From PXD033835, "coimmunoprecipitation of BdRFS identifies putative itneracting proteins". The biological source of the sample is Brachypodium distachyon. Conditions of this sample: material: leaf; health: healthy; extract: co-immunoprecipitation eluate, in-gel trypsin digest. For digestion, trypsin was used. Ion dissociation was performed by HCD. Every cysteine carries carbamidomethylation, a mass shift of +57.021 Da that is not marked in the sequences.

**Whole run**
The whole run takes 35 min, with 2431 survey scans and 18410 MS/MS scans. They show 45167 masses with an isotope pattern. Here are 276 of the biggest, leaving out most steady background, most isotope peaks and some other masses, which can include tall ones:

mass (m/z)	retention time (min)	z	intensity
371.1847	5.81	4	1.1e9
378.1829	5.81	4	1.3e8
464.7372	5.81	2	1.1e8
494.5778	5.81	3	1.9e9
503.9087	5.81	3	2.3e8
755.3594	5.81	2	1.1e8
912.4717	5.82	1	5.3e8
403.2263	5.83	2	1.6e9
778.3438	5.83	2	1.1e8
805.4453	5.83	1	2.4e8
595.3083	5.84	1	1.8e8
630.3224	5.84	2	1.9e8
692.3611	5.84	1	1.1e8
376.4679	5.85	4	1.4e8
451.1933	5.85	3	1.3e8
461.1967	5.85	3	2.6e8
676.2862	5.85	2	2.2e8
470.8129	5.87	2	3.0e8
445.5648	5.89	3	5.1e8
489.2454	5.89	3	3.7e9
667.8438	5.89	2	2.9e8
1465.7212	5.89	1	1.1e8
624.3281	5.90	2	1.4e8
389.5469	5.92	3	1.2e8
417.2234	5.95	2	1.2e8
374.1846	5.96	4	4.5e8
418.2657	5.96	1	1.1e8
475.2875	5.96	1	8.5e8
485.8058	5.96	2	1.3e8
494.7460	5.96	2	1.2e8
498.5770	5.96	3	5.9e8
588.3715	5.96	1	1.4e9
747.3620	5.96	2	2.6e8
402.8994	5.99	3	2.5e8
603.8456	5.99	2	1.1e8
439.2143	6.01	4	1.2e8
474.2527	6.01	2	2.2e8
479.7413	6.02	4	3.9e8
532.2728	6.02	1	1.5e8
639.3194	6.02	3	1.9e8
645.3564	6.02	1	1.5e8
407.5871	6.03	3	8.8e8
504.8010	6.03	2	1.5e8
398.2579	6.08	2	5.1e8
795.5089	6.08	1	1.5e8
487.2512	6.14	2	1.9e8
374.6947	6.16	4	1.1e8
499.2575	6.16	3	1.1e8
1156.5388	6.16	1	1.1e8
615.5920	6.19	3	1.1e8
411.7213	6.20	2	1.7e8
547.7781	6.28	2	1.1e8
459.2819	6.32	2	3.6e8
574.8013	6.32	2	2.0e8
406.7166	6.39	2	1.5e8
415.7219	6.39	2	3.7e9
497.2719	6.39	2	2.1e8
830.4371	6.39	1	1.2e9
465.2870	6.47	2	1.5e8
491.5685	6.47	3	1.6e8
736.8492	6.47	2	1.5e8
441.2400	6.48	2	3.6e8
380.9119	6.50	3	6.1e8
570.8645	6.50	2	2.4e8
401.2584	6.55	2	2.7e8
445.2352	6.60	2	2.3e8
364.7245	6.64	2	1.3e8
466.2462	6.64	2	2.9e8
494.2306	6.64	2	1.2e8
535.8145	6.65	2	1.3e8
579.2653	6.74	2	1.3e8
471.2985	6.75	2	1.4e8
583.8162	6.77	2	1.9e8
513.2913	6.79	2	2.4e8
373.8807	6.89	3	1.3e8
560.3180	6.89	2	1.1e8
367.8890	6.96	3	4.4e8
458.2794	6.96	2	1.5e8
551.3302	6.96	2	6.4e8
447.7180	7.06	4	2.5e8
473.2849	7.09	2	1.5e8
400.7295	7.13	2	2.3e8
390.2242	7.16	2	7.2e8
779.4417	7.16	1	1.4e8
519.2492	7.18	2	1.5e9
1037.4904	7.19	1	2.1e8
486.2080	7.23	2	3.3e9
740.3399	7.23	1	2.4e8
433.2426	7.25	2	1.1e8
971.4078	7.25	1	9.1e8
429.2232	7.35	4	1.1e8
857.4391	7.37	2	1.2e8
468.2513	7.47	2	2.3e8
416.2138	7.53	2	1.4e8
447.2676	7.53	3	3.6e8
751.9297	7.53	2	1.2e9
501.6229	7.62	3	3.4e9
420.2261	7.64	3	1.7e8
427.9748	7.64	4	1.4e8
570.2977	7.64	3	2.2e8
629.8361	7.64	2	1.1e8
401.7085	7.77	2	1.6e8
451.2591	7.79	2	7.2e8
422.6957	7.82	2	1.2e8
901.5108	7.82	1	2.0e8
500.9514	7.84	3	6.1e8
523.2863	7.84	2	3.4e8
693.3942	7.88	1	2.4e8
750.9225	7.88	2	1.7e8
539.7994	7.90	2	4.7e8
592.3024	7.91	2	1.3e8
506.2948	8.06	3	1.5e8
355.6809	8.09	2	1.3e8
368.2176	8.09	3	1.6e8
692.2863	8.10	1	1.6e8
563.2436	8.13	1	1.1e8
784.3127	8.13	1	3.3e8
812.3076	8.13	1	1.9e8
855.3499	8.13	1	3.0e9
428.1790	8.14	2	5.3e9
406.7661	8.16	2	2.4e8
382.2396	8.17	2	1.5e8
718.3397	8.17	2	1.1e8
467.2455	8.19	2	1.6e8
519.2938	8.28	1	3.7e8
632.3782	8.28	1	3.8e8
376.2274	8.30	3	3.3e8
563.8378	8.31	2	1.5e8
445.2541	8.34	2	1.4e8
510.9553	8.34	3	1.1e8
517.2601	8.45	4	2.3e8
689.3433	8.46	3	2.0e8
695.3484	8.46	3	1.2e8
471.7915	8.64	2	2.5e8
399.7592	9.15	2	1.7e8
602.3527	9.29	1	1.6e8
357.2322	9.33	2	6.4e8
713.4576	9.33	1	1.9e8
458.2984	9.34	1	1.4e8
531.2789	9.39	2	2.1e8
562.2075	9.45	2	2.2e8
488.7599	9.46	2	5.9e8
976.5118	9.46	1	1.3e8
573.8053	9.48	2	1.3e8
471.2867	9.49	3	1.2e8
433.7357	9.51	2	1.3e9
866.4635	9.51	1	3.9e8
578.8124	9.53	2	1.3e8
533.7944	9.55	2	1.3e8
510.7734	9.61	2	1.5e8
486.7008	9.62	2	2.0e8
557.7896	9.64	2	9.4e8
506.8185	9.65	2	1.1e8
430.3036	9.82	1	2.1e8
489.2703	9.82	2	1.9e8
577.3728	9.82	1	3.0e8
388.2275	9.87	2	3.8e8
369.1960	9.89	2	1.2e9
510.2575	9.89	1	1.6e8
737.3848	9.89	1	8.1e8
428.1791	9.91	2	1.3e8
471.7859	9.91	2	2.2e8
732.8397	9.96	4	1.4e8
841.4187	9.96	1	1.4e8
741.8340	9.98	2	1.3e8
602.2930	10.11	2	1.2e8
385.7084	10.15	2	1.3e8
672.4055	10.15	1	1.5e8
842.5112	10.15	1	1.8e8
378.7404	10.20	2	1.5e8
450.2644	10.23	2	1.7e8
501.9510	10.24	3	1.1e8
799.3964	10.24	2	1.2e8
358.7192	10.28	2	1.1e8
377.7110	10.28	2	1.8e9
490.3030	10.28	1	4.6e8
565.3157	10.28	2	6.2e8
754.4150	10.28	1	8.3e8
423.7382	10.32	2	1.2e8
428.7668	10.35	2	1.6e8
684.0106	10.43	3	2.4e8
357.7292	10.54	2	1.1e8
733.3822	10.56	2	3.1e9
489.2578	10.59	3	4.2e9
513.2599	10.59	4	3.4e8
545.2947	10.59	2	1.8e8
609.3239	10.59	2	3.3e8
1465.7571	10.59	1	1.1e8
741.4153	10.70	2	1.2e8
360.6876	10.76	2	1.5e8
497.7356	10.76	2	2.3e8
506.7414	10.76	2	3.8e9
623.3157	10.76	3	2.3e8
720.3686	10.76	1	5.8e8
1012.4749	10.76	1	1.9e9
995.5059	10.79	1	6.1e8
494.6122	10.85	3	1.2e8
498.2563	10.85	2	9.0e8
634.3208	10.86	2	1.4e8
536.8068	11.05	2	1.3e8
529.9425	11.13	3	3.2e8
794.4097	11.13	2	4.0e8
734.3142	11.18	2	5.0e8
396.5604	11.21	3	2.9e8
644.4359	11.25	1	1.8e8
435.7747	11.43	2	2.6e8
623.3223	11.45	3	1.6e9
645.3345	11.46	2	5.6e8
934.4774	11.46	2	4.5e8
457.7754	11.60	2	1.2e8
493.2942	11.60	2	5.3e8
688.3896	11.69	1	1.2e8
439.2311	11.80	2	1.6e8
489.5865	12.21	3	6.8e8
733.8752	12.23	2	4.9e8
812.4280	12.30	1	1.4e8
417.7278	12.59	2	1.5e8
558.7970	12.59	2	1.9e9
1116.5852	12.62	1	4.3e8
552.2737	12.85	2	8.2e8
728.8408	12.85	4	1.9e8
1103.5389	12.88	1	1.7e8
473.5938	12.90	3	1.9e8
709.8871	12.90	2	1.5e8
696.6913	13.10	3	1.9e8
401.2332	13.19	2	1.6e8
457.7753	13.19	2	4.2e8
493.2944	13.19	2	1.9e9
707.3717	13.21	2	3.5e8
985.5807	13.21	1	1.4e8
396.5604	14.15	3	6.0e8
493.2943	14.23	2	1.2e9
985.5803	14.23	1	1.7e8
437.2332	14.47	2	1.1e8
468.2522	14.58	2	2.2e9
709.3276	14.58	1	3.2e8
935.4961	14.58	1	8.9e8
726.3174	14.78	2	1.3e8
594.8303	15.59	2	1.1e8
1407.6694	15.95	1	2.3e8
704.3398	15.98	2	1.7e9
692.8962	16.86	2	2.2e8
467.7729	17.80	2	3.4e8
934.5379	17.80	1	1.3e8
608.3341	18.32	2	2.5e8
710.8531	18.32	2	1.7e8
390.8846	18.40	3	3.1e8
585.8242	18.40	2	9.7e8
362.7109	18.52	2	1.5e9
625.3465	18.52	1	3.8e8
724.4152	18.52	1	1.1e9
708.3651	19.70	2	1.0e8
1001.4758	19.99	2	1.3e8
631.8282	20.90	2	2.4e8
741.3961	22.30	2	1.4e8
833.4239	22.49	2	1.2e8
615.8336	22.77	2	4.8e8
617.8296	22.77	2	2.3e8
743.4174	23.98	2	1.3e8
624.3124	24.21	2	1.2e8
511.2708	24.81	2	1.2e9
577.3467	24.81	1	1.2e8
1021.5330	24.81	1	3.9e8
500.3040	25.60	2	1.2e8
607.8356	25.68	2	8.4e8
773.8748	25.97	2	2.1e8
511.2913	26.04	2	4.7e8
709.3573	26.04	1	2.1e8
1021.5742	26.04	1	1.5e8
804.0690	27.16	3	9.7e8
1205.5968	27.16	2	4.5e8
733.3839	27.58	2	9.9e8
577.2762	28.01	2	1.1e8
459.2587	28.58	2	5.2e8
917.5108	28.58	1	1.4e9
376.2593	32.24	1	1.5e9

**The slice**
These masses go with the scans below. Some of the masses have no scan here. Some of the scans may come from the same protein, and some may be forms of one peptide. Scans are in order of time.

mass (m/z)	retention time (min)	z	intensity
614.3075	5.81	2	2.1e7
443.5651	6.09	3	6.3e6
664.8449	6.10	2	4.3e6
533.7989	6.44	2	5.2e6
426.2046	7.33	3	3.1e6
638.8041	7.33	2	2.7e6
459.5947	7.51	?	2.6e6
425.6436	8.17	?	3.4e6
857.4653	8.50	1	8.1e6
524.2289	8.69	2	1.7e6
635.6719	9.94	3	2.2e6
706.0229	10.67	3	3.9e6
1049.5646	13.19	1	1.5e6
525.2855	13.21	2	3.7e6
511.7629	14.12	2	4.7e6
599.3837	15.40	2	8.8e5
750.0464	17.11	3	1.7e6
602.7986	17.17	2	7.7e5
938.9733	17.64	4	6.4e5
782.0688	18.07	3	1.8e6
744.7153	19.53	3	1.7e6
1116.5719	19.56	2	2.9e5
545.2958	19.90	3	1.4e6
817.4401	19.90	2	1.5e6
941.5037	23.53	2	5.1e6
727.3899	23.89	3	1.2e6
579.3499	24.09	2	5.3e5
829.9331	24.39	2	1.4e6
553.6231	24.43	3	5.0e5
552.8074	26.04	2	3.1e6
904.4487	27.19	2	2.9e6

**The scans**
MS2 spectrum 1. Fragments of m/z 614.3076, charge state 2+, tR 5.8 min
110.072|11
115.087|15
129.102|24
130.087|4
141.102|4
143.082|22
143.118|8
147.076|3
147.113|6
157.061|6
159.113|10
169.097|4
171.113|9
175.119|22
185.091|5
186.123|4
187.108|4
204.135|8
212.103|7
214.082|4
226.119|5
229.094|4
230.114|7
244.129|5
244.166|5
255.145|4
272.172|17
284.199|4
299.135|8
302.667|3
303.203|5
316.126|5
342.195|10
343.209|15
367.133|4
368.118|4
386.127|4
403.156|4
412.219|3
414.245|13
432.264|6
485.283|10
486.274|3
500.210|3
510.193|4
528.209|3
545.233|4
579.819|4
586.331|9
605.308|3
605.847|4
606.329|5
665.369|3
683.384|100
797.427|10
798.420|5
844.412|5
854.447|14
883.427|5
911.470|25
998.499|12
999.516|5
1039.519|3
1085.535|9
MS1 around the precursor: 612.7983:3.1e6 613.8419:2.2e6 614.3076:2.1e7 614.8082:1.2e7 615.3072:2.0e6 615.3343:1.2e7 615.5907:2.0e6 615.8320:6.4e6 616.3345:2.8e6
Peptide matches:
1. AASSGGNPTAAAPR: 99%
Protein: Elongation factor Ts, mitochondrial (LOC100836461, I1HXX8)
Fragment ions: a2 (115.087); int. AP-CO (141.102); b2 (143.082); int. AP (169.097); y1 (175.119); b3-H2O (212.103); int. TAA-H2O (226.119); int. GGN (229.094); b3 (230.114); int. TAA (244.129); y2-NH3 (255.145); y2 (272.172); b4-H2O (299.135); int. SGGN (316.126); y7++ (342.195); y3 (343.209); int. PTAAA (412.219); y4 (414.245); y5 (485.283); b7-NH3 (528.209); b7 (545.233); y6 (586.331); parent-H2O++ (605.308); y7-H2O (665.369); y7 (683.384); y8 (797.427); y9 (854.447); y10 (911.470); y11 (998.499); y12 (1085.535)

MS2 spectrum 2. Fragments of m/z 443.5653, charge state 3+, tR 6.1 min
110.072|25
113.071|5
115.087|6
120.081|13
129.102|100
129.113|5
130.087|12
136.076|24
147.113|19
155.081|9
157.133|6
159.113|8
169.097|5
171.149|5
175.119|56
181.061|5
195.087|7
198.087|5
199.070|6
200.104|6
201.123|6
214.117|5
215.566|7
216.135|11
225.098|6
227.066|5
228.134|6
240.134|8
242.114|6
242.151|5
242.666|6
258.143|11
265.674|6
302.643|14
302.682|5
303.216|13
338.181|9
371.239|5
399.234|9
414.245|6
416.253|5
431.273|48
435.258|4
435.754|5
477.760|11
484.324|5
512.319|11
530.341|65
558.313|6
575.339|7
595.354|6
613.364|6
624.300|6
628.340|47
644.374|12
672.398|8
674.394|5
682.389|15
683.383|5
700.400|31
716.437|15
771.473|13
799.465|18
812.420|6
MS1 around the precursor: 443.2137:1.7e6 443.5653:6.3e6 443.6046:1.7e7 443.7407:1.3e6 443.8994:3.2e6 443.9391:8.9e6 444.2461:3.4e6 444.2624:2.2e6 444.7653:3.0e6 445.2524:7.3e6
Peptide matches:
1. EDLQSKPENIR: 60%
Protein: Elongation factor Ts, mitochondrial (LOC100836461, I1HXX8), if the peptide is right
Fragment ions: R immonium (129.113); y1 (175.119); b2-H2O (227.066); y8-NH3++ (477.760); y5 (628.340)

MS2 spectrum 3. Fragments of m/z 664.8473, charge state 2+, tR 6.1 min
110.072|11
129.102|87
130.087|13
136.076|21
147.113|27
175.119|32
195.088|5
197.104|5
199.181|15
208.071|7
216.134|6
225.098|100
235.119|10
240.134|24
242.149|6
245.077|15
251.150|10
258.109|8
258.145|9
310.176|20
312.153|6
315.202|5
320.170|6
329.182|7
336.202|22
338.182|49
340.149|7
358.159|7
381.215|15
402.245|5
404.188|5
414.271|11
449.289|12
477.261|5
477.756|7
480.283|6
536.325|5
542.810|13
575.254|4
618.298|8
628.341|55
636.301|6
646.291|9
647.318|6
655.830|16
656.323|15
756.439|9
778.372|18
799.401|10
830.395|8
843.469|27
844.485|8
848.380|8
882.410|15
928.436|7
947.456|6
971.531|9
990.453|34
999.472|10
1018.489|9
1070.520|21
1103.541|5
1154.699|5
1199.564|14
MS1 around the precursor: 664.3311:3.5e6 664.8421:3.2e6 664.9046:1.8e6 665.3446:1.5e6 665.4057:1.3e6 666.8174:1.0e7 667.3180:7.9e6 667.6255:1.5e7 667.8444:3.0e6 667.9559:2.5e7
Peptide matches:
1. EDLQSKPENIR: 99%
Protein: Elongation factor Ts, mitochondrial (LOC100836461, I1HXX8)
Fragment ions: y1 (175.119); b2 (245.077); int. LQS (329.182); b3-H2O (340.149); b3 (358.159); y3 (402.245); y8-H2O++ (477.261); y8-NH3++ (477.756); y9++ (542.810); y5 (628.341); y6 (756.439); y7 (843.469); y8 (971.531)

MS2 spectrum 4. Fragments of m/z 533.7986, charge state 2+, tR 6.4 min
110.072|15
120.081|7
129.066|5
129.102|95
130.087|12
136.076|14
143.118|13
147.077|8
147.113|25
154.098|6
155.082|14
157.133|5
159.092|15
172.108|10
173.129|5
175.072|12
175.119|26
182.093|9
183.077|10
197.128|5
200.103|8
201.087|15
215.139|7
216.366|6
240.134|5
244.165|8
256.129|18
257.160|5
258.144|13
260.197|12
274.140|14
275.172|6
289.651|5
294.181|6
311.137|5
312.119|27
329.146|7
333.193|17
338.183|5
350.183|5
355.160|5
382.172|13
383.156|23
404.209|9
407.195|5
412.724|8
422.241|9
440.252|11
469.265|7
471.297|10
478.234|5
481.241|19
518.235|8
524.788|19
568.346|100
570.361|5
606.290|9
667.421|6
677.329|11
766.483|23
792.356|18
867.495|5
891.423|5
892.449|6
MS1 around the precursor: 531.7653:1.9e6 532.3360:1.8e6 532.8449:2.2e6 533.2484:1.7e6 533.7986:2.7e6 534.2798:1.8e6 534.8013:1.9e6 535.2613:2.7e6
Peptide matches:
1. QAEAVPPVQK: 99%
Protein: Elongation factor 1-gamma 2 (LOC100832936, I1GXU5)
Fragment ions: y1-H2O (129.102); y1-NH3 (130.087); y1 (147.113); a2 (172.108); b2-H2O (182.093); b2-NH3 (183.077); b2 (200.103); y2-H2O (257.160); y2-NH3 (258.144); y2 (275.172); int. VPP (294.181); b3-H2O (311.137); b3-NH3 (312.119); b3 (329.146); b4-H2O (382.172); b4-NH3 (383.156); int. PPVQ (422.241); y4 (471.297); b5-H2O (481.241); y5 (568.346); y6 (667.421); y8 (867.495)

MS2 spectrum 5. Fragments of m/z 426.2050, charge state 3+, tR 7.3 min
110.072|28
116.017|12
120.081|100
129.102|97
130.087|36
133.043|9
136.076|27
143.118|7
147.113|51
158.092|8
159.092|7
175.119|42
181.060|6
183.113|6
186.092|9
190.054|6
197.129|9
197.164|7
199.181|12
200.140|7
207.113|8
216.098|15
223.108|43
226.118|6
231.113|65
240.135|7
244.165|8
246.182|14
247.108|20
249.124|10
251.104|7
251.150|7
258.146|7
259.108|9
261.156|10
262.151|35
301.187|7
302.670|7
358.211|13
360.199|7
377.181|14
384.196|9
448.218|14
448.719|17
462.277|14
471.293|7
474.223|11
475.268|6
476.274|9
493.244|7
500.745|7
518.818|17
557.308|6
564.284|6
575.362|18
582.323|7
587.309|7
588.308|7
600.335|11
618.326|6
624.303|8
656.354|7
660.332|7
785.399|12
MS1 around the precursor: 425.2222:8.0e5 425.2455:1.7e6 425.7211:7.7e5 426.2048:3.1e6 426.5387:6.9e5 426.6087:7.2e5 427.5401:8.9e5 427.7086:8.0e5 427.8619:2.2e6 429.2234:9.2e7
Peptide matches:
1. EFSQECHLVK: 85%
Protein: NAD-dependent epimerase/dehydratase domain-containing protein (LOC100839228, I1I6H2)
Fragment ions: H immonium (110.072); F immonium (120.081); y1-H2O (129.102); y1-NH3 (130.087); C(cam) immonium (133.043); y1 (147.113); y2 (246.182); a2 (249.124); b2-H2O (259.108); y6-H2O++ (384.196); y7-NH3++ (448.719); y8++ (500.745); y5 (656.354); y6 (785.399)

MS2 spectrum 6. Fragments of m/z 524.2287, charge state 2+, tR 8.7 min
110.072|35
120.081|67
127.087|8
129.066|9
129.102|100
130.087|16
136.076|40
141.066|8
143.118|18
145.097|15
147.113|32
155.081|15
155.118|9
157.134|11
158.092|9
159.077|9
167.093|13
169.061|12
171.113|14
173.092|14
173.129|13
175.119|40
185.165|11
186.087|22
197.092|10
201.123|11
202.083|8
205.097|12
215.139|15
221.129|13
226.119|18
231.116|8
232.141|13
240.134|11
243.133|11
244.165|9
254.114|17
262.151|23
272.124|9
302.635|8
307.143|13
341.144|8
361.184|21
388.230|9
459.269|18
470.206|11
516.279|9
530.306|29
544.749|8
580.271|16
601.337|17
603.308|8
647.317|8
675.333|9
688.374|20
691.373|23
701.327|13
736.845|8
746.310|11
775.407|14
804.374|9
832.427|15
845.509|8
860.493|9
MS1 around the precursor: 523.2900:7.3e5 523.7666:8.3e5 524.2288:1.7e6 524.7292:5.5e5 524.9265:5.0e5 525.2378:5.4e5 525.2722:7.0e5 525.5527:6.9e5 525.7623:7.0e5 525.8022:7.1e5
Peptide matches: not identified

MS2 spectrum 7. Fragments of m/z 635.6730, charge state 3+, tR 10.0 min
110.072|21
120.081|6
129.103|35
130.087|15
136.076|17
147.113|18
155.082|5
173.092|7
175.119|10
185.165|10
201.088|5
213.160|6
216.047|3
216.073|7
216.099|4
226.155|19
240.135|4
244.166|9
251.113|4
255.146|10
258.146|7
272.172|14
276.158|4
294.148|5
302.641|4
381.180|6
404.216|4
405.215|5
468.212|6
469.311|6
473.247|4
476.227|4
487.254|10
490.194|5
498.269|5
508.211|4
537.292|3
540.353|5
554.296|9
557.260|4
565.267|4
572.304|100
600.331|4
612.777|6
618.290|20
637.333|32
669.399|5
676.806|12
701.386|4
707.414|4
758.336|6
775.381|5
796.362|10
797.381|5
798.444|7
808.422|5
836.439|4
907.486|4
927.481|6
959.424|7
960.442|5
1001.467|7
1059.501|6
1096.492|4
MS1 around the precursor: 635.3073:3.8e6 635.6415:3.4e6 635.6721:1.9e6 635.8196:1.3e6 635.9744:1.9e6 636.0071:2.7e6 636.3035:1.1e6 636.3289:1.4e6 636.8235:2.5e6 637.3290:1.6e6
Peptide matches:
1. EAPKPVVDAAEEEAPKPK: 99%
Protein: Elongation factor 1-gamma 2 (LOC100832936, I1GXU5)
Fragment ions: y1-H2O (129.103); y1-NH3 (130.087); y1 (147.113); a2 (173.092); b2 (201.088); y2-H2O (226.155); y2 (244.166); y4 (469.311); y5 (540.353); b11++ (554.296); y6 (669.399); y7 (798.444); b8 (836.439); b9 (907.486); y8 (927.481)

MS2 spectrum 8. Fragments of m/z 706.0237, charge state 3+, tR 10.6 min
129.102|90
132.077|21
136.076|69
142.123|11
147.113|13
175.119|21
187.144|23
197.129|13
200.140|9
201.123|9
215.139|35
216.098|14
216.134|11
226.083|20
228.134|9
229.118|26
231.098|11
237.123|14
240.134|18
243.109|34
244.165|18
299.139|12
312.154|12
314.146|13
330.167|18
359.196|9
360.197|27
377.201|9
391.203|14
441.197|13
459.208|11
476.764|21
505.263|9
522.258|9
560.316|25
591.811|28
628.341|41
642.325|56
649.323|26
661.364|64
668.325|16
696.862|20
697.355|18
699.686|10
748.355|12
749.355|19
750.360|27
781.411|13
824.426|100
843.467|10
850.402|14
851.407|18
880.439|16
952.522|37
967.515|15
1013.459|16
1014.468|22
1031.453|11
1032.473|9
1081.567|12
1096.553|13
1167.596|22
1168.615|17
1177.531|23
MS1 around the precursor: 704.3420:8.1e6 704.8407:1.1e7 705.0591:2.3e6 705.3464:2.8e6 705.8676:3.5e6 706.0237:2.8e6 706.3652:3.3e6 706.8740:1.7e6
Peptide matches:
1. ELEMQREDLQSKPENIR selected as M+1: 55%
Protein: Elongation factor Ts, mitochondrial (LOC100836461, I1HXX8), if the peptide is right
Fragment ions: y1 (175.119); a2 (215.139); y10-NH3++ (591.811); y5 (628.341); parent-H2O+++ (699.686); y7 (843.467); b8 (1031.453)

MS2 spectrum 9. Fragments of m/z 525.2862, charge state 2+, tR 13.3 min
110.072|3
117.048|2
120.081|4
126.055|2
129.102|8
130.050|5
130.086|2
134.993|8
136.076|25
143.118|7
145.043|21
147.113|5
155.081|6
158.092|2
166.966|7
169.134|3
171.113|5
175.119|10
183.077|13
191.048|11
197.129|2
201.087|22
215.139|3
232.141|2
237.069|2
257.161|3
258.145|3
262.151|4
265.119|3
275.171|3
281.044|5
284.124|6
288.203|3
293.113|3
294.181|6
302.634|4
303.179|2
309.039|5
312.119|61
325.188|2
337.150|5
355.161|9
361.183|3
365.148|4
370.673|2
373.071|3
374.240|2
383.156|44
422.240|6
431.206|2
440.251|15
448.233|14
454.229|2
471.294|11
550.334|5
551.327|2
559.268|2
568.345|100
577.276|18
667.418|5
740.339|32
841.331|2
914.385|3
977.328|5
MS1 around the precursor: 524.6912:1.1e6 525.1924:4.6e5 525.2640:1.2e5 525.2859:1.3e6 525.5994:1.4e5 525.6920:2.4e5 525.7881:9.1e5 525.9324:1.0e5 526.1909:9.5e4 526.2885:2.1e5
Against scan 4, the neutral mass is about 17.02 Da lighter. Recurring here: that scan's y1, y2, y4, y5 and y6. Shifted by that mass: that scan's b2 to 183.077, b3 to 312.119.
Peptide matches:
1. (-17.03)-QAEAVPPVQK: 99%
Protein: Elongation factor 1-gamma 2 (LOC100832936, I1GXU5)
Fragment ions: y1-H2O (129.102); y1-NH3 (130.086); int. AV-CO (143.118); y1 (147.113); a2 (155.081); int. VP-CO (169.134); int. AV (171.113); b2 (183.077); int. VP (197.129); int. AE (201.087); y2-H2O (257.161); y2-NH3 (258.145); y2 (275.171); a3 (284.124); int. VPP (294.181); b3 (312.119); int. PVQ (325.188); a4 (355.161); b4-H2O (365.148); y3 (374.240); b4 (383.156); int. PPVQ (422.240); y4 (471.294); y5 (568.345); y6 (667.418)

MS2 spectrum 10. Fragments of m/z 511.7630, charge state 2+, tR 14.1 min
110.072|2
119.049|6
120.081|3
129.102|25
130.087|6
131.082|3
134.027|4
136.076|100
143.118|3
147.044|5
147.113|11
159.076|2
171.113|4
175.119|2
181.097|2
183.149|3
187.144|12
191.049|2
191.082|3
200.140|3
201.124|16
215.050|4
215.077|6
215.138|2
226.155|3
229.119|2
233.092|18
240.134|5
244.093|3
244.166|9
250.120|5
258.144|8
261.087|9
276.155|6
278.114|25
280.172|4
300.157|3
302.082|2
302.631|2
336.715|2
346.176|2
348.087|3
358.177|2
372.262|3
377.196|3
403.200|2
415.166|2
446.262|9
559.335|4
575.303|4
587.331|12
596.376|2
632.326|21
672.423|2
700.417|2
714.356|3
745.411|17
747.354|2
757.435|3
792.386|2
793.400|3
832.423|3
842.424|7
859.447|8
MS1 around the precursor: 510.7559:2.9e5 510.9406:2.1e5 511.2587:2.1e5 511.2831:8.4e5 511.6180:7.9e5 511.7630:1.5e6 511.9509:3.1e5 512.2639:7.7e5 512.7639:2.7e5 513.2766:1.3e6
Peptide matches:
1. YNLGEGLEK: 99%
Protein: Elongation factor Ts, mitochondrial (LOC100836461, I1HXX8)
Fragment ions: y1-H2O (129.102); y1-NH3 (130.087); Y immonium (136.076); int. LG-CO (143.118); y1 (147.113); int. LG (171.113); int. GEG (244.093); a2 (250.120); y2-H2O (258.144); b2-NH3 (261.087); y2 (276.155); b2 (278.114); int. LGE (300.157); y4 (446.262); y5 (575.303); y6 (632.326); y7 (745.411); y8-NH3 (842.424); y8 (859.447)

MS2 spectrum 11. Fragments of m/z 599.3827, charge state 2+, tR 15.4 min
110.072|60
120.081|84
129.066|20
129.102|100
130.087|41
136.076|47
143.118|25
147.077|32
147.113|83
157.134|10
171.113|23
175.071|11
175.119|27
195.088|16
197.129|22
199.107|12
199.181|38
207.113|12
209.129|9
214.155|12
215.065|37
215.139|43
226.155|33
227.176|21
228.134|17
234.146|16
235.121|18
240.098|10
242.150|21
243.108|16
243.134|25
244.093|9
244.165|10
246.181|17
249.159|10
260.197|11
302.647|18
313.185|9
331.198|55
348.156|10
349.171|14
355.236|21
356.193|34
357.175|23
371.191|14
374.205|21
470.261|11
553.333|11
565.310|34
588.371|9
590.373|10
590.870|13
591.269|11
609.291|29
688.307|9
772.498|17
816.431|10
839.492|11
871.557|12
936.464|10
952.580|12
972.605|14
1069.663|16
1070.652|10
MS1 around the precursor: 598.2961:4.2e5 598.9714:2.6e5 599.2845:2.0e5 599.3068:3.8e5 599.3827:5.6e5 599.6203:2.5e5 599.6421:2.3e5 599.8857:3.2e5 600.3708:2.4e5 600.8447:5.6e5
Peptide matches:
1. KPTVAISAALVK: 99%
Protein: Elongation factor Ts, mitochondrial (LOC100836461, I1HXX8)
Fragment ions: y1-H2O (129.102); y1-NH3 (130.087); y1 (147.113); b2-NH3 (209.129); b2 (226.155); y2 (246.181); int. AALV (355.236); y6 (588.371); parent-H2O++ (590.373); parent-NH3++ (590.870); y8 (772.498); b9 (839.492); y9 (871.557); b10 (952.580); y10 (972.605); y11 (1069.663)

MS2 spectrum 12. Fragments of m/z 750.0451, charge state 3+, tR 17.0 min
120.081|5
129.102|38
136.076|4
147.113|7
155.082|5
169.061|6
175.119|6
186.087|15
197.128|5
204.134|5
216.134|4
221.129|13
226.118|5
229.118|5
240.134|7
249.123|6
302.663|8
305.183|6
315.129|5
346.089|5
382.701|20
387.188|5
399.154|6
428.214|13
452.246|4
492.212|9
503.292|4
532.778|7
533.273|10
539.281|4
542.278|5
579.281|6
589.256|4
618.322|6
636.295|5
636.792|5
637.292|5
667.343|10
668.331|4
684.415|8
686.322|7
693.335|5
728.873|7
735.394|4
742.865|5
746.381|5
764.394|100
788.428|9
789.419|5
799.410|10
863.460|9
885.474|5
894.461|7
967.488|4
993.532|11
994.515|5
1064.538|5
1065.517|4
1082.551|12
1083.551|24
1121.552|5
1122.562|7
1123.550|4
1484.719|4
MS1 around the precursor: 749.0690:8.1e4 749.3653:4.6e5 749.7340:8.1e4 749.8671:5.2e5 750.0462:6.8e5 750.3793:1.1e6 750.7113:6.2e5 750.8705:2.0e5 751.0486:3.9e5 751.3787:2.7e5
Peptide matches:
1. KSEM(+15.99)PPLKDDDLVPGASFTGK: 99%
Protein: Elongation factor Ts, mitochondrial (LOC100836461, I1HXX8)
Fragment ions: F immonium (120.081); y1-H2O (129.102); y1 (147.113); int. PG (155.082); int. VP (197.128); y2 (204.134); b2 (216.134); int. FT-CO (221.129); int. PGA (226.118); int. DL (229.118); int. FT (249.123); y3 (305.183); int. DDD (346.089); y8++ (382.701); b4-CH4SO (428.214); y4 (452.246); b4 (492.212); y5 (539.281); b10++ (579.281); b5 (589.256); b11++ (636.792); b11++ iso1 (637.292); y7 (667.343); b6 (686.322); b12++ (693.335); b13++ (742.865); y8-H2O (746.381); y8 (764.394); b7 (799.410); y9 (863.460); b13 (1484.719)

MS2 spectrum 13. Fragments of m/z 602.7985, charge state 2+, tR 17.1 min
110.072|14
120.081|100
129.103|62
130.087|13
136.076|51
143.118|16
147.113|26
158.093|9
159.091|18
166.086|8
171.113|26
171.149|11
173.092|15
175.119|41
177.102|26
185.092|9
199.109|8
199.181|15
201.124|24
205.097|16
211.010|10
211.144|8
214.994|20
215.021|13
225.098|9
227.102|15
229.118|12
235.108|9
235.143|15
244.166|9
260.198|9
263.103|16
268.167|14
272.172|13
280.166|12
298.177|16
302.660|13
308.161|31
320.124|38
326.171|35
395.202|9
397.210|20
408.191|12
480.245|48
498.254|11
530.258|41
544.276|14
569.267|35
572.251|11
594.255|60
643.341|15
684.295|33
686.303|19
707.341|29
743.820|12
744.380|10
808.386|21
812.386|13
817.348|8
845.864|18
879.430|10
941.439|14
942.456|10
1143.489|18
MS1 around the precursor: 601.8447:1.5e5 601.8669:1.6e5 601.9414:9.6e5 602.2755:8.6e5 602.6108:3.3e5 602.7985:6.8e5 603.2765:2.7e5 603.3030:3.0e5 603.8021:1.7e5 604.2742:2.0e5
Peptide matches:
1. (-17.03)-QTIATIGENM(+15.99)K: 99%
Protein: Elongation factor Ts, mitochondrial (LOC100836461, I1HXX8)
Fragment ions: y1-H2O (129.103); y1-NH3 (130.087); y1 (147.113); a2 (185.092); a3 (298.177); b3-H2O (308.161); b3 (326.171); b4 (397.210); y3 (408.191); b5-H2O (480.245); b5 (498.254); y5-CH4SO (530.258); y5 (594.255); y6-CH4SO (643.341); y6 (707.341); y7 (808.386); y8 (879.430)

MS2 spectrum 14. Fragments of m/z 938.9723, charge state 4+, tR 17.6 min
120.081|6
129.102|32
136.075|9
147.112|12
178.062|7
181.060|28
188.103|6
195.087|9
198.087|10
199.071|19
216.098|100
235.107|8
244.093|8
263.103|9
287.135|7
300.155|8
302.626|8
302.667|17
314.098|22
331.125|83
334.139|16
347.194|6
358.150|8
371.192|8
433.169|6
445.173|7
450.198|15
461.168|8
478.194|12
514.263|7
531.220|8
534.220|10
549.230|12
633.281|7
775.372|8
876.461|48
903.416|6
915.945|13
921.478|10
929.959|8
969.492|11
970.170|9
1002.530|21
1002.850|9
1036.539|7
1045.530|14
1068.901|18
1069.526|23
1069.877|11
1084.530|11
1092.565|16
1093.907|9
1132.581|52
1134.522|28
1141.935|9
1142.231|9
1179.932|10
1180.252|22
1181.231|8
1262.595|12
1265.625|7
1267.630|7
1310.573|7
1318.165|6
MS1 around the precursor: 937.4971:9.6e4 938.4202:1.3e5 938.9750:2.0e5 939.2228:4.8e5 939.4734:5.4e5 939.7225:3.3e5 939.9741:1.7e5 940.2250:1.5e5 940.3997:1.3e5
Peptide matches:
1. SQDFAAEVAAQTAAKPPPAAPLKDDKPEETTETAEK: 90%
Protein: Elongation factor Ts, mitochondrial (LOC100836461, I1HXX8)
Fragment ions: F immonium (120.081); y1-H2O (129.102); y1 (147.112); a2 (188.103); b2-H2O (198.087); b2-NH3 (199.071); b2 (216.098); int. DF-CO (235.107); int. QD (244.093); int. DF (263.103); int. AEV (300.155); b3-NH3 (314.098); b3 (331.125); int. DFA (334.139); y3 (347.194); int. AAEV (371.192); a4 (450.198); b4-NH3 (461.168); b4 (478.194); b5-H2O (531.220); b5 (549.230); y16++ (915.945); y31+++ (1068.901); y32+++ (1092.565); y21++ (1132.581); y10 (1134.522); y34+++ (1179.932); y11 (1262.595); y24++ (1267.630); y25++ (1318.165)

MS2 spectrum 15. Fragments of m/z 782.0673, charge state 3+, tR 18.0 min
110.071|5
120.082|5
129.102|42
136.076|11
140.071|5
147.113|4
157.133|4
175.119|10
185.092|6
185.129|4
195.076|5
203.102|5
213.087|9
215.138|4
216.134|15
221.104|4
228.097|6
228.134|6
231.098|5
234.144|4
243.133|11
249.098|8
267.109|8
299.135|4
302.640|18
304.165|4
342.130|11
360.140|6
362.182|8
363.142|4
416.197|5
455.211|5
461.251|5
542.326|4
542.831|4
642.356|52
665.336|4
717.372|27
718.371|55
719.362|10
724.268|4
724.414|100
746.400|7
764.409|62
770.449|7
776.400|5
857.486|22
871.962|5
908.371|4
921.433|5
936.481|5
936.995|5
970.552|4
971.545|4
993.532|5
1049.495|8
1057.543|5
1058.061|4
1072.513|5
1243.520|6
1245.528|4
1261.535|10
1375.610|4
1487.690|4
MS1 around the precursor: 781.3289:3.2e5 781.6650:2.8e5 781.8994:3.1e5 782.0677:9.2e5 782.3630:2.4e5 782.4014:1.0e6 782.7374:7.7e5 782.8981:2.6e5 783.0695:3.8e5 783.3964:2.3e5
Peptide matches:
1. ETELEMQREDLLSKPEQIR: 99%
Protein: Elongation factor Ts, mitochondrial (LOC100836461, I1HXX8)
Fragment ions: y1 (175.119); a2 (203.102); b2-H2O (213.087); b2 (231.098); b3-H2O (342.130); b3 (360.140); b4-H2O (455.211); y9++ (542.326); y9++ iso1 (542.831); y5 (642.356); y6 (770.449); parent-NH3+++ (776.400); y7 (857.486); y14++ (871.962); y15++ (936.481); y8 (970.552); y17++ (1057.543); b10-H2O (1243.520); b10 (1261.535); b12 (1487.690)

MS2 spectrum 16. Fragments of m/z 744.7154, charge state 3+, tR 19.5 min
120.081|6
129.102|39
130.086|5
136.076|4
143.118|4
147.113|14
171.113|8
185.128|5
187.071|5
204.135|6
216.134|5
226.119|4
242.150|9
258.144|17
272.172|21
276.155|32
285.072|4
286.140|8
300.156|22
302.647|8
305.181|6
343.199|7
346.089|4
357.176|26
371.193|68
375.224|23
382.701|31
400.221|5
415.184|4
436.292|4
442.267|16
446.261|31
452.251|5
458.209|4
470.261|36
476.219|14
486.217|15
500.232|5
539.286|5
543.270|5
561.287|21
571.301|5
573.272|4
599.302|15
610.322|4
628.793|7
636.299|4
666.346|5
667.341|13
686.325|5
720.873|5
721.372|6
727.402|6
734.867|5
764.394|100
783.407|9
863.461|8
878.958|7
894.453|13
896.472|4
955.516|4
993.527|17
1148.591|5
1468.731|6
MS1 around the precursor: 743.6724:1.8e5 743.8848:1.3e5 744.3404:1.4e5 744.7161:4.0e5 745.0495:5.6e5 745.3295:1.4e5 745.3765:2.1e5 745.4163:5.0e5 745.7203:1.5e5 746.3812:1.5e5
Relative to scan 12, this peptide measures about 15.99 Da lighter. The peaks in common include scan 12's y2, y3, y4, y5, y7, y8, y8++ and y9. Moved by the same mass, divided by the ion's charge: that scan's b4 to 476.219, b5 to 573.272, b7 to 783.407, b11++ to 628.793, b13 to 1468.731.
Peptide matches:
1. KSEMPPLKDDDLVPGASFTGK: 99%
Protein: Elongation factor Ts, mitochondrial (LOC100836461, I1HXX8)
Fragment ions: F immonium (120.081); y1-H2O (129.102); y1-NH3 (130.086); y1 (147.113); y2 (204.135); b2 (216.134); int. PGA (226.119); y3 (305.181); int. DDD (346.089); y8++ (382.701); int. PPLK (436.292); y4 (452.251); b4-H2O (458.209); b4 (476.219); y5 (539.286); b5 (573.272); y6 (610.322); b11++ (628.793); int. PPLKDD (666.346); y7 (667.341); b13++ (734.867); y8 (764.394); b7 (783.407); y9 (863.461); y17++ (878.958); b13 (1468.731)

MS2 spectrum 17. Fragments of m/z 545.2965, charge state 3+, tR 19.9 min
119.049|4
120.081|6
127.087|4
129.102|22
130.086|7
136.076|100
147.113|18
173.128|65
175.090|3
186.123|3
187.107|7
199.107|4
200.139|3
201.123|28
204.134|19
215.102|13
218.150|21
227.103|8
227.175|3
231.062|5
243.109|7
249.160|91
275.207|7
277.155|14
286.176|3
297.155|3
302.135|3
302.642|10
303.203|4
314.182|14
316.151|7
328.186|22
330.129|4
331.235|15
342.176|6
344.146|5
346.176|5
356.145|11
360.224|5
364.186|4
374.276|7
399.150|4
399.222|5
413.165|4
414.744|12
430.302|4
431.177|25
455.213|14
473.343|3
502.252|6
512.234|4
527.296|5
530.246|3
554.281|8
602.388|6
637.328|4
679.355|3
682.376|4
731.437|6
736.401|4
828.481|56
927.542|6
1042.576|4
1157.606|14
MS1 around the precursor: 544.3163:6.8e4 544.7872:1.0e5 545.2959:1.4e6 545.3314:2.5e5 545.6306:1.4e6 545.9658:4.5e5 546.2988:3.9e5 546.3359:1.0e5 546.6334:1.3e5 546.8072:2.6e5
Peptide matches:
1. YISIDDVPEEVVKK: 99%
Protein: Elongation factor Ts, mitochondrial (LOC100836461, I1HXX8)
Fragment ions: y1-H2O (129.102); y1-NH3 (130.086); Y immonium (136.076); y1 (147.113); int. IS-CO (173.128); int. DV-CO (187.107); int. PE-CO (199.107); int. IS (201.123); int. DV (215.102); int. PE (227.103); int. DD (231.062); a2 (249.160); y2 (275.207); b2 (277.155); int. SID (316.151); int. EVV (328.186); int. DDV (330.129); int. IDD (344.146); b3-H2O (346.176); int. PEE (356.145); b3 (364.186); y3 (374.276); y7++ (414.744); int. SIDD (431.177); int. VPEE (455.213); y4 (473.343); int. PEEVV (554.281); y5 (602.388); int. PEEVVK (682.376); y7 (828.481); y8 (927.542); y9 (1042.576); y10 (1157.606)

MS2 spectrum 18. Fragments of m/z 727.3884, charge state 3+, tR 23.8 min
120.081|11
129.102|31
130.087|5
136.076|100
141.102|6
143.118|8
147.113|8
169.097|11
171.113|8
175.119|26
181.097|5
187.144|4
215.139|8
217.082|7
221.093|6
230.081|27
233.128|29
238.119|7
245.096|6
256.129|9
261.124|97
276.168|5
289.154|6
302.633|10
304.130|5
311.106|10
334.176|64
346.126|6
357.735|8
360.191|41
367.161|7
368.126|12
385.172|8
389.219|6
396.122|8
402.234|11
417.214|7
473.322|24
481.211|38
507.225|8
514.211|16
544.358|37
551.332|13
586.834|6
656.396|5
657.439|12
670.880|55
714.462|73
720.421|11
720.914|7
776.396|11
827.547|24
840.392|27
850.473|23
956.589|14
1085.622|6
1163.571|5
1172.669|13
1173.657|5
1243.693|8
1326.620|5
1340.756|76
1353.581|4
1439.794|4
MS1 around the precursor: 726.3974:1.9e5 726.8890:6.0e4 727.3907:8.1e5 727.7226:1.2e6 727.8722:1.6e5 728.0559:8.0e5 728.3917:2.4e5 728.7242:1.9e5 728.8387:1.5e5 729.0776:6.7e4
Peptide matches:
1. LGYM(+15.99)PYVPASEEIGIAGLKR: 99%
Protein: Elongation factor 1-gamma 2 (LOC100832936, I1GXU5)
Fragment ions: Y immonium (136.076); int. PA-CO (141.102); a2 (143.118); int. PA (169.097); b2 (171.113); y1 (175.119); int. SE (217.082); int. GY (221.093); int. PY-CO (233.128); int. PAS-H2O (238.119); int. M(+15.99)P (245.096); int. PAS (256.129); int. PY (261.124); int. YM(+15.99) (311.106); b3 (334.176); int. SEE (346.126); y7++ (357.735); int. PYV (360.191); int. GYM(+15.99) (368.126); int. PASE (385.172); b4-CH4SO (417.214); y4 (473.322); b4 (481.211); int. M(+15.99)PYV (507.225); int. PASEE (514.211); y5 (544.358); y11++ (586.834); y6 (657.439); y13++ (670.880); y7 (714.462); y14++ (720.421); b7-CH4SO (776.396); y8 (827.547); b7 (840.392); y16++ (850.473); y9 (956.589); y10 (1085.622); y11 (1172.669); y12 (1243.693); y13 (1340.756)

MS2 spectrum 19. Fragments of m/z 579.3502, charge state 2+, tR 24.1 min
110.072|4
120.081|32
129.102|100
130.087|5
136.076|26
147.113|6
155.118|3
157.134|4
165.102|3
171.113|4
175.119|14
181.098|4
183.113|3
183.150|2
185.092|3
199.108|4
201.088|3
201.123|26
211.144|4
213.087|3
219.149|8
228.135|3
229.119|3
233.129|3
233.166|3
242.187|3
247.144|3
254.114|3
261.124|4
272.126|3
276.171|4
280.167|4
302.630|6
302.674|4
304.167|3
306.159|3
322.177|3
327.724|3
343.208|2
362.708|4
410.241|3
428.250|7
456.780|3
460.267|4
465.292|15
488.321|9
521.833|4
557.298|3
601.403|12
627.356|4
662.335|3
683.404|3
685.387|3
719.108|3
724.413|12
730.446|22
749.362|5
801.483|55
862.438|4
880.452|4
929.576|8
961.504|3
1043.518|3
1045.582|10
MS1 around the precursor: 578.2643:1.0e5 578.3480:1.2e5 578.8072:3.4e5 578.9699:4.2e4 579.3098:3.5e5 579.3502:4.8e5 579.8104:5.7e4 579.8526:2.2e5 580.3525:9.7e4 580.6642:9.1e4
Peptide matches:
1. DLKAELSLLR: 99%
Protein: 60S ribosomal protein L35 (LOC100820930, I1I9U7)
Fragment ions: y1 (175.119); a2 (201.123); b2 (229.119); b4-H2O (410.241); b4 (428.250); y8-NH3++ (456.780); y8++ (465.292); y4 (488.321); y9++ (521.833); b5 (557.298); y5 (601.403); y6 (730.446); y7 (801.483); y8 (929.576)

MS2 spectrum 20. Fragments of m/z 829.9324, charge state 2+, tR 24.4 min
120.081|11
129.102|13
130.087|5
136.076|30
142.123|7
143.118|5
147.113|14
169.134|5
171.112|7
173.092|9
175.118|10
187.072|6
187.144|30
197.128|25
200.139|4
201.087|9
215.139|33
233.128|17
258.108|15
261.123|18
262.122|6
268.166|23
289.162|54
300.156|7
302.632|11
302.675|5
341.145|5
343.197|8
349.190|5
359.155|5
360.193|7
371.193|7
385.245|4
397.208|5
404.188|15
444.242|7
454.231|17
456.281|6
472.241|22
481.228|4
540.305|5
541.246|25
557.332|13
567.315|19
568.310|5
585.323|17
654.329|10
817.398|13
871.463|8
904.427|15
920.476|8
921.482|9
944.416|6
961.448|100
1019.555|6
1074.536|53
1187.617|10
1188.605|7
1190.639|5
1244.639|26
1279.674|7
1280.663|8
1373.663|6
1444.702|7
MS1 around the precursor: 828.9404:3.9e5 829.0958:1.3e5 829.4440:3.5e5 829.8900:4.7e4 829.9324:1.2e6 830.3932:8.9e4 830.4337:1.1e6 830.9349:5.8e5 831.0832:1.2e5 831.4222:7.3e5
Peptide matches:
1. LTAEGLIGSYIHDNR: 99%
Protein: Elongation factor Ts, mitochondrial (LOC100836461, I1HXX8)
Fragment ions: Y immonium (136.076); int. GL-CO (143.118); int. GL (171.112); int. TA (173.092); y1 (175.118); int. EG (187.072); a2 (187.144); b2-H2O (197.128); int. AE (201.087); b2 (215.139); int. AEG (258.108); b3-H2O (268.166); y2 (289.162); int. EGL (300.156); int. TAEG (359.155); int. AEGL (371.193); b4-H2O (397.208); y3 (404.188); a5 (444.242); b5-H2O (454.231); b5 (472.241); y8++ (481.228); y4 (541.246); a6 (557.332); b6-H2O (567.315); b6 (585.323); y5 (654.329); y6 (817.398); y7 (904.427); y8-NH3 (944.416); y8 (961.448); y9 (1074.536); y10 (1187.617); y11 (1244.639); y13 (1444.702)

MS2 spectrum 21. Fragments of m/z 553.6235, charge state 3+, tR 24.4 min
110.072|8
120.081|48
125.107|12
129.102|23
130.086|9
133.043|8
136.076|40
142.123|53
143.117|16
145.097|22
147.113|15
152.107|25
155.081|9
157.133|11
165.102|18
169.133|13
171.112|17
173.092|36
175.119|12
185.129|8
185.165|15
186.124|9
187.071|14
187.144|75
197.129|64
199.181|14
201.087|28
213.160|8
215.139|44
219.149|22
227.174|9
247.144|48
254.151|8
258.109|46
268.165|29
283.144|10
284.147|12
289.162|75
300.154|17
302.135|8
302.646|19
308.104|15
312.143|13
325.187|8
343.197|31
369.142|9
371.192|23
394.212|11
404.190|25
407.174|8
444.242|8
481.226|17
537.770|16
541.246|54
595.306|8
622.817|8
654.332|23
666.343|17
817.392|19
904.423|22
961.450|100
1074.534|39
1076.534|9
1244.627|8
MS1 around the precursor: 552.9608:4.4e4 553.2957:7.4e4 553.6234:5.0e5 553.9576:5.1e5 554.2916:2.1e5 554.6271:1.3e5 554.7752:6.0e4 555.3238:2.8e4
Same neutral mass as scan 20, at another charge and at about the same time. The peaks in common include that scan's y4, y5, y6, y7, y8, y8++, y9 and y11.
Peptide matches:
1. LTAEGLIGSYIHDNR: 99%
Protein: Elongation factor Ts, mitochondrial (LOC100836461, I1HXX8)
Fragment ions: H immonium (110.072); Y immonium (136.076); int. GL-CO (143.117); int. TA-CO (145.097); int. TA-H2O (155.081); int. GL (171.112); int. TA (173.092); y1 (175.119); int. EG (187.071); a2 (187.144); b2-H2O (197.129); int. LI-CO (199.181); int. AE (201.087); b2 (215.139); int. LI (227.174); int. AEG (258.109); b3-H2O (268.165); y2 (289.162); int. EGL (300.154); int. TAE (302.135); int. AEGL (371.192); y3 (404.190); y8++ (481.226); y9++ (537.770); y4 (541.246); y11++ (622.817); y5 (654.332); y6 (817.392); y7 (904.423); y8 (961.450); y9 (1074.534); y11 (1244.627)

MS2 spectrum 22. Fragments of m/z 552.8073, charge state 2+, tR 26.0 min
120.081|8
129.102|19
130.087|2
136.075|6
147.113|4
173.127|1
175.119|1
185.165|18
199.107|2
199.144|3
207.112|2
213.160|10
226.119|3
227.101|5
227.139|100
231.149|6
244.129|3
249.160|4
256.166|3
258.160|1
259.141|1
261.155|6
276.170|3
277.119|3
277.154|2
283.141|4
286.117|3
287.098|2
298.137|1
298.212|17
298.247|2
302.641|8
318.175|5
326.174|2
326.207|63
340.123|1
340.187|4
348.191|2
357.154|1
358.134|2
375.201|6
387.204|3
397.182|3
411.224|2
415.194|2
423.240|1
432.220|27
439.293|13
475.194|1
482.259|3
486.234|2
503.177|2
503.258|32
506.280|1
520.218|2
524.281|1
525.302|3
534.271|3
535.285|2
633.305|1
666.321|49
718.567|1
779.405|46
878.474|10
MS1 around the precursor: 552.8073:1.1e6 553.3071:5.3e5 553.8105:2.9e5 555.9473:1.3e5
Peptide matches:
1. (+42.01)-ALVLYAGGGNK: 99%
Protein: a variant or close relative of Elongation factor 1-gamma 2 (LOC100832936, I1GXU5)
Fragment ions: y1-H2O (129.102); y1-NH3 (130.087); Y immonium (136.075); y1 (147.113); int. LV-CO (185.165); a2 (199.144); int. LV (213.160); b2 (227.139); y2-NH3 (244.129); int. LY-CO (249.160); y2 (261.155); int. LY (277.154); int. GGGN (286.117); a3 (298.212); y3 (318.175); b3 (326.207); int. LYA (348.191); y4 (375.201); y5-NH3 (415.194); y5 (432.220); b4 (439.293); y6-NH3 (486.234); y6 (503.258); y7 (666.321); y8 (779.405); y9 (878.474)

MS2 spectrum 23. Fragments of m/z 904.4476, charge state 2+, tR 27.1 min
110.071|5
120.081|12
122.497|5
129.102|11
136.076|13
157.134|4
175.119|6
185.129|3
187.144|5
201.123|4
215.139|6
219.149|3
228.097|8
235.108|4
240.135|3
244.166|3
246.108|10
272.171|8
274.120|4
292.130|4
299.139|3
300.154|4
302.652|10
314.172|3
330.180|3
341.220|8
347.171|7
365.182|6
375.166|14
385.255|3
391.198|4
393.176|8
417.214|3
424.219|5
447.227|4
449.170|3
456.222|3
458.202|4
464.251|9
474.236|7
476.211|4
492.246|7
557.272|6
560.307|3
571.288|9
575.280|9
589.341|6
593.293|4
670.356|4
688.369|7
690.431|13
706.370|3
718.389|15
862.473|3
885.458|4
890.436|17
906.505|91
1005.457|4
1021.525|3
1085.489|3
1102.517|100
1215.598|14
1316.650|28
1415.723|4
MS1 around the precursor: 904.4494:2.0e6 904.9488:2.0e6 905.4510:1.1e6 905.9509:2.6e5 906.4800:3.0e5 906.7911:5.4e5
Peptide matches:
1. TGSFVTLPDGDEGFLPR: 99%
Protein: Elongation factor Ts, mitochondrial (LOC100836461, I1HXX8)
Fragment ions: F immonium (120.081); y1 (175.119); int. TL-CO (187.144); int. VT (201.123); int. TL (215.139); b3-H2O (228.097); int. SF (235.108); b3 (246.108); y2 (272.171); int. GSF-H2O (274.120); int. GSF (292.130); a4 (365.182); b4-H2O (375.166); y3 (385.255); int. GSFV (391.198); b4 (393.176); int. DEGF (449.170); a5 (464.251); b5-H2O (474.236); b5 (492.246); b6-H2O (575.280); y5 (589.341); b6 (593.293); b7-H2O (688.369); b7 (706.370); y6 (718.389); y8 (890.436); y9 (1005.457); y10-NH3 (1085.489); y10 (1102.517); y11 (1215.598); y12 (1316.650); y13 (1415.723)

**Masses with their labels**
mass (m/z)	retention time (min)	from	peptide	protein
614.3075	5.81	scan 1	AASSGGNPTAAAPR	Elongation factor Ts, mitochondrial (I1HXX8)
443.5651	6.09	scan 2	EDLQSKPENIR (uncertain)	Elongation factor Ts, mitochondrial (I1HXX8), if the peptide is right
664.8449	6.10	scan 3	EDLQSKPENIR	Elongation factor Ts, mitochondrial (I1HXX8)
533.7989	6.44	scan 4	QAEAVPPVQK	Elongation factor 1-gamma 2 (I1GXU5)
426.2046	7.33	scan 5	EFSQECHLVK	NAD-dependent epimerase/dehydratase domain-containing protein (I1I6H2)
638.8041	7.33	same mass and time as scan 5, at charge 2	EFSQECHLVK	NAD-dependent epimerase/dehydratase domain-containing protein (I1I6H2)
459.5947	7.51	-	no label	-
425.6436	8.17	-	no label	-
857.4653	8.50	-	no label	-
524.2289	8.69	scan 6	no label	-
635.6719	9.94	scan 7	EAPKPVVDAAEEEAPKPK	Elongation factor 1-gamma 2 (I1GXU5)
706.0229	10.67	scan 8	ELEMQREDLQSKPENIR selected as M+1 (uncertain)	Elongation factor Ts, mitochondrial (I1HXX8), if the peptide is right
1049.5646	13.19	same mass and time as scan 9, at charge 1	(-17.03)-QAEAVPPVQK	Elongation factor 1-gamma 2 (I1GXU5)
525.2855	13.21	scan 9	(-17.03)-QAEAVPPVQK	Elongation factor 1-gamma 2 (I1GXU5)
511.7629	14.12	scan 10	YNLGEGLEK	Elongation factor Ts, mitochondrial (I1HXX8)
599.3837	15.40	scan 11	KPTVAISAALVK	Elongation factor Ts, mitochondrial (I1HXX8)
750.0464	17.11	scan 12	KSEM(+15.99)PPLKDDDLVPGASFTGK	Elongation factor Ts, mitochondrial (I1HXX8)
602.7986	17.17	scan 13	(-17.03)-QTIATIGENM(+15.99)K	Elongation factor Ts, mitochondrial (I1HXX8)
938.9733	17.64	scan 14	SQDFAAEVAAQTAAKPPPAAPLKDDKPEETTETAEK	Elongation factor Ts, mitochondrial (I1HXX8)
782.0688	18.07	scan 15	ETELEMQREDLLSKPEQIR	Elongation factor Ts, mitochondrial (I1HXX8)
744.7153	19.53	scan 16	KSEMPPLKDDDLVPGASFTGK	Elongation factor Ts, mitochondrial (I1HXX8)
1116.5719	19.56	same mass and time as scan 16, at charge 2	KSEMPPLKDDDLVPGASFTGK	Elongation factor Ts, mitochondrial (I1HXX8)
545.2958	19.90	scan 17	YISIDDVPEEVVKK	Elongation factor Ts, mitochondrial (I1HXX8)
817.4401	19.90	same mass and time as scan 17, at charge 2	YISIDDVPEEVVKK	Elongation factor Ts, mitochondrial (I1HXX8)
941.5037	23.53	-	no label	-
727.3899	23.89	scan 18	LGYM(+15.99)PYVPASEEIGIAGLKR	Elongation factor 1-gamma 2 (I1GXU5)
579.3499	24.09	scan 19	DLKAELSLLR	60S ribosomal protein L35 (I1I9U7)
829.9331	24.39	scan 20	LTAEGLIGSYIHDNR	Elongation factor Ts, mitochondrial (I1HXX8)
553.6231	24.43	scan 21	LTAEGLIGSYIHDNR	Elongation factor Ts, mitochondrial (I1HXX8)
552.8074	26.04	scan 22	(+42.01)-ALVLYAGGGNK	a variant or close relative of Elongation factor 1-gamma 2 (I1GXU5)
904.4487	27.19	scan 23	TGSFVTLPDGDEGFLPR	Elongation factor Ts, mitochondrial (I1HXX8)

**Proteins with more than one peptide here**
- Scans 1, 3, 10, 11, 12, 13, 14, 15, 16, 17, 20, 21 and 23: 11 peptides of Elongation factor Ts, mitochondrial (LOC100836461, I1HXX8). These scans cover residues 117-137, 212-225, 258-274, 631-663, 699-709, 716-724, 726-773, 819-833 and 894-904 of its 962 residues. Scans 2 and 8 may belong here too.
- Scans 4, 7, 9, 18 and 22: 4 peptides of Elongation factor 1-gamma 2 (LOC100832936, I1GXU5) or of its close relatives.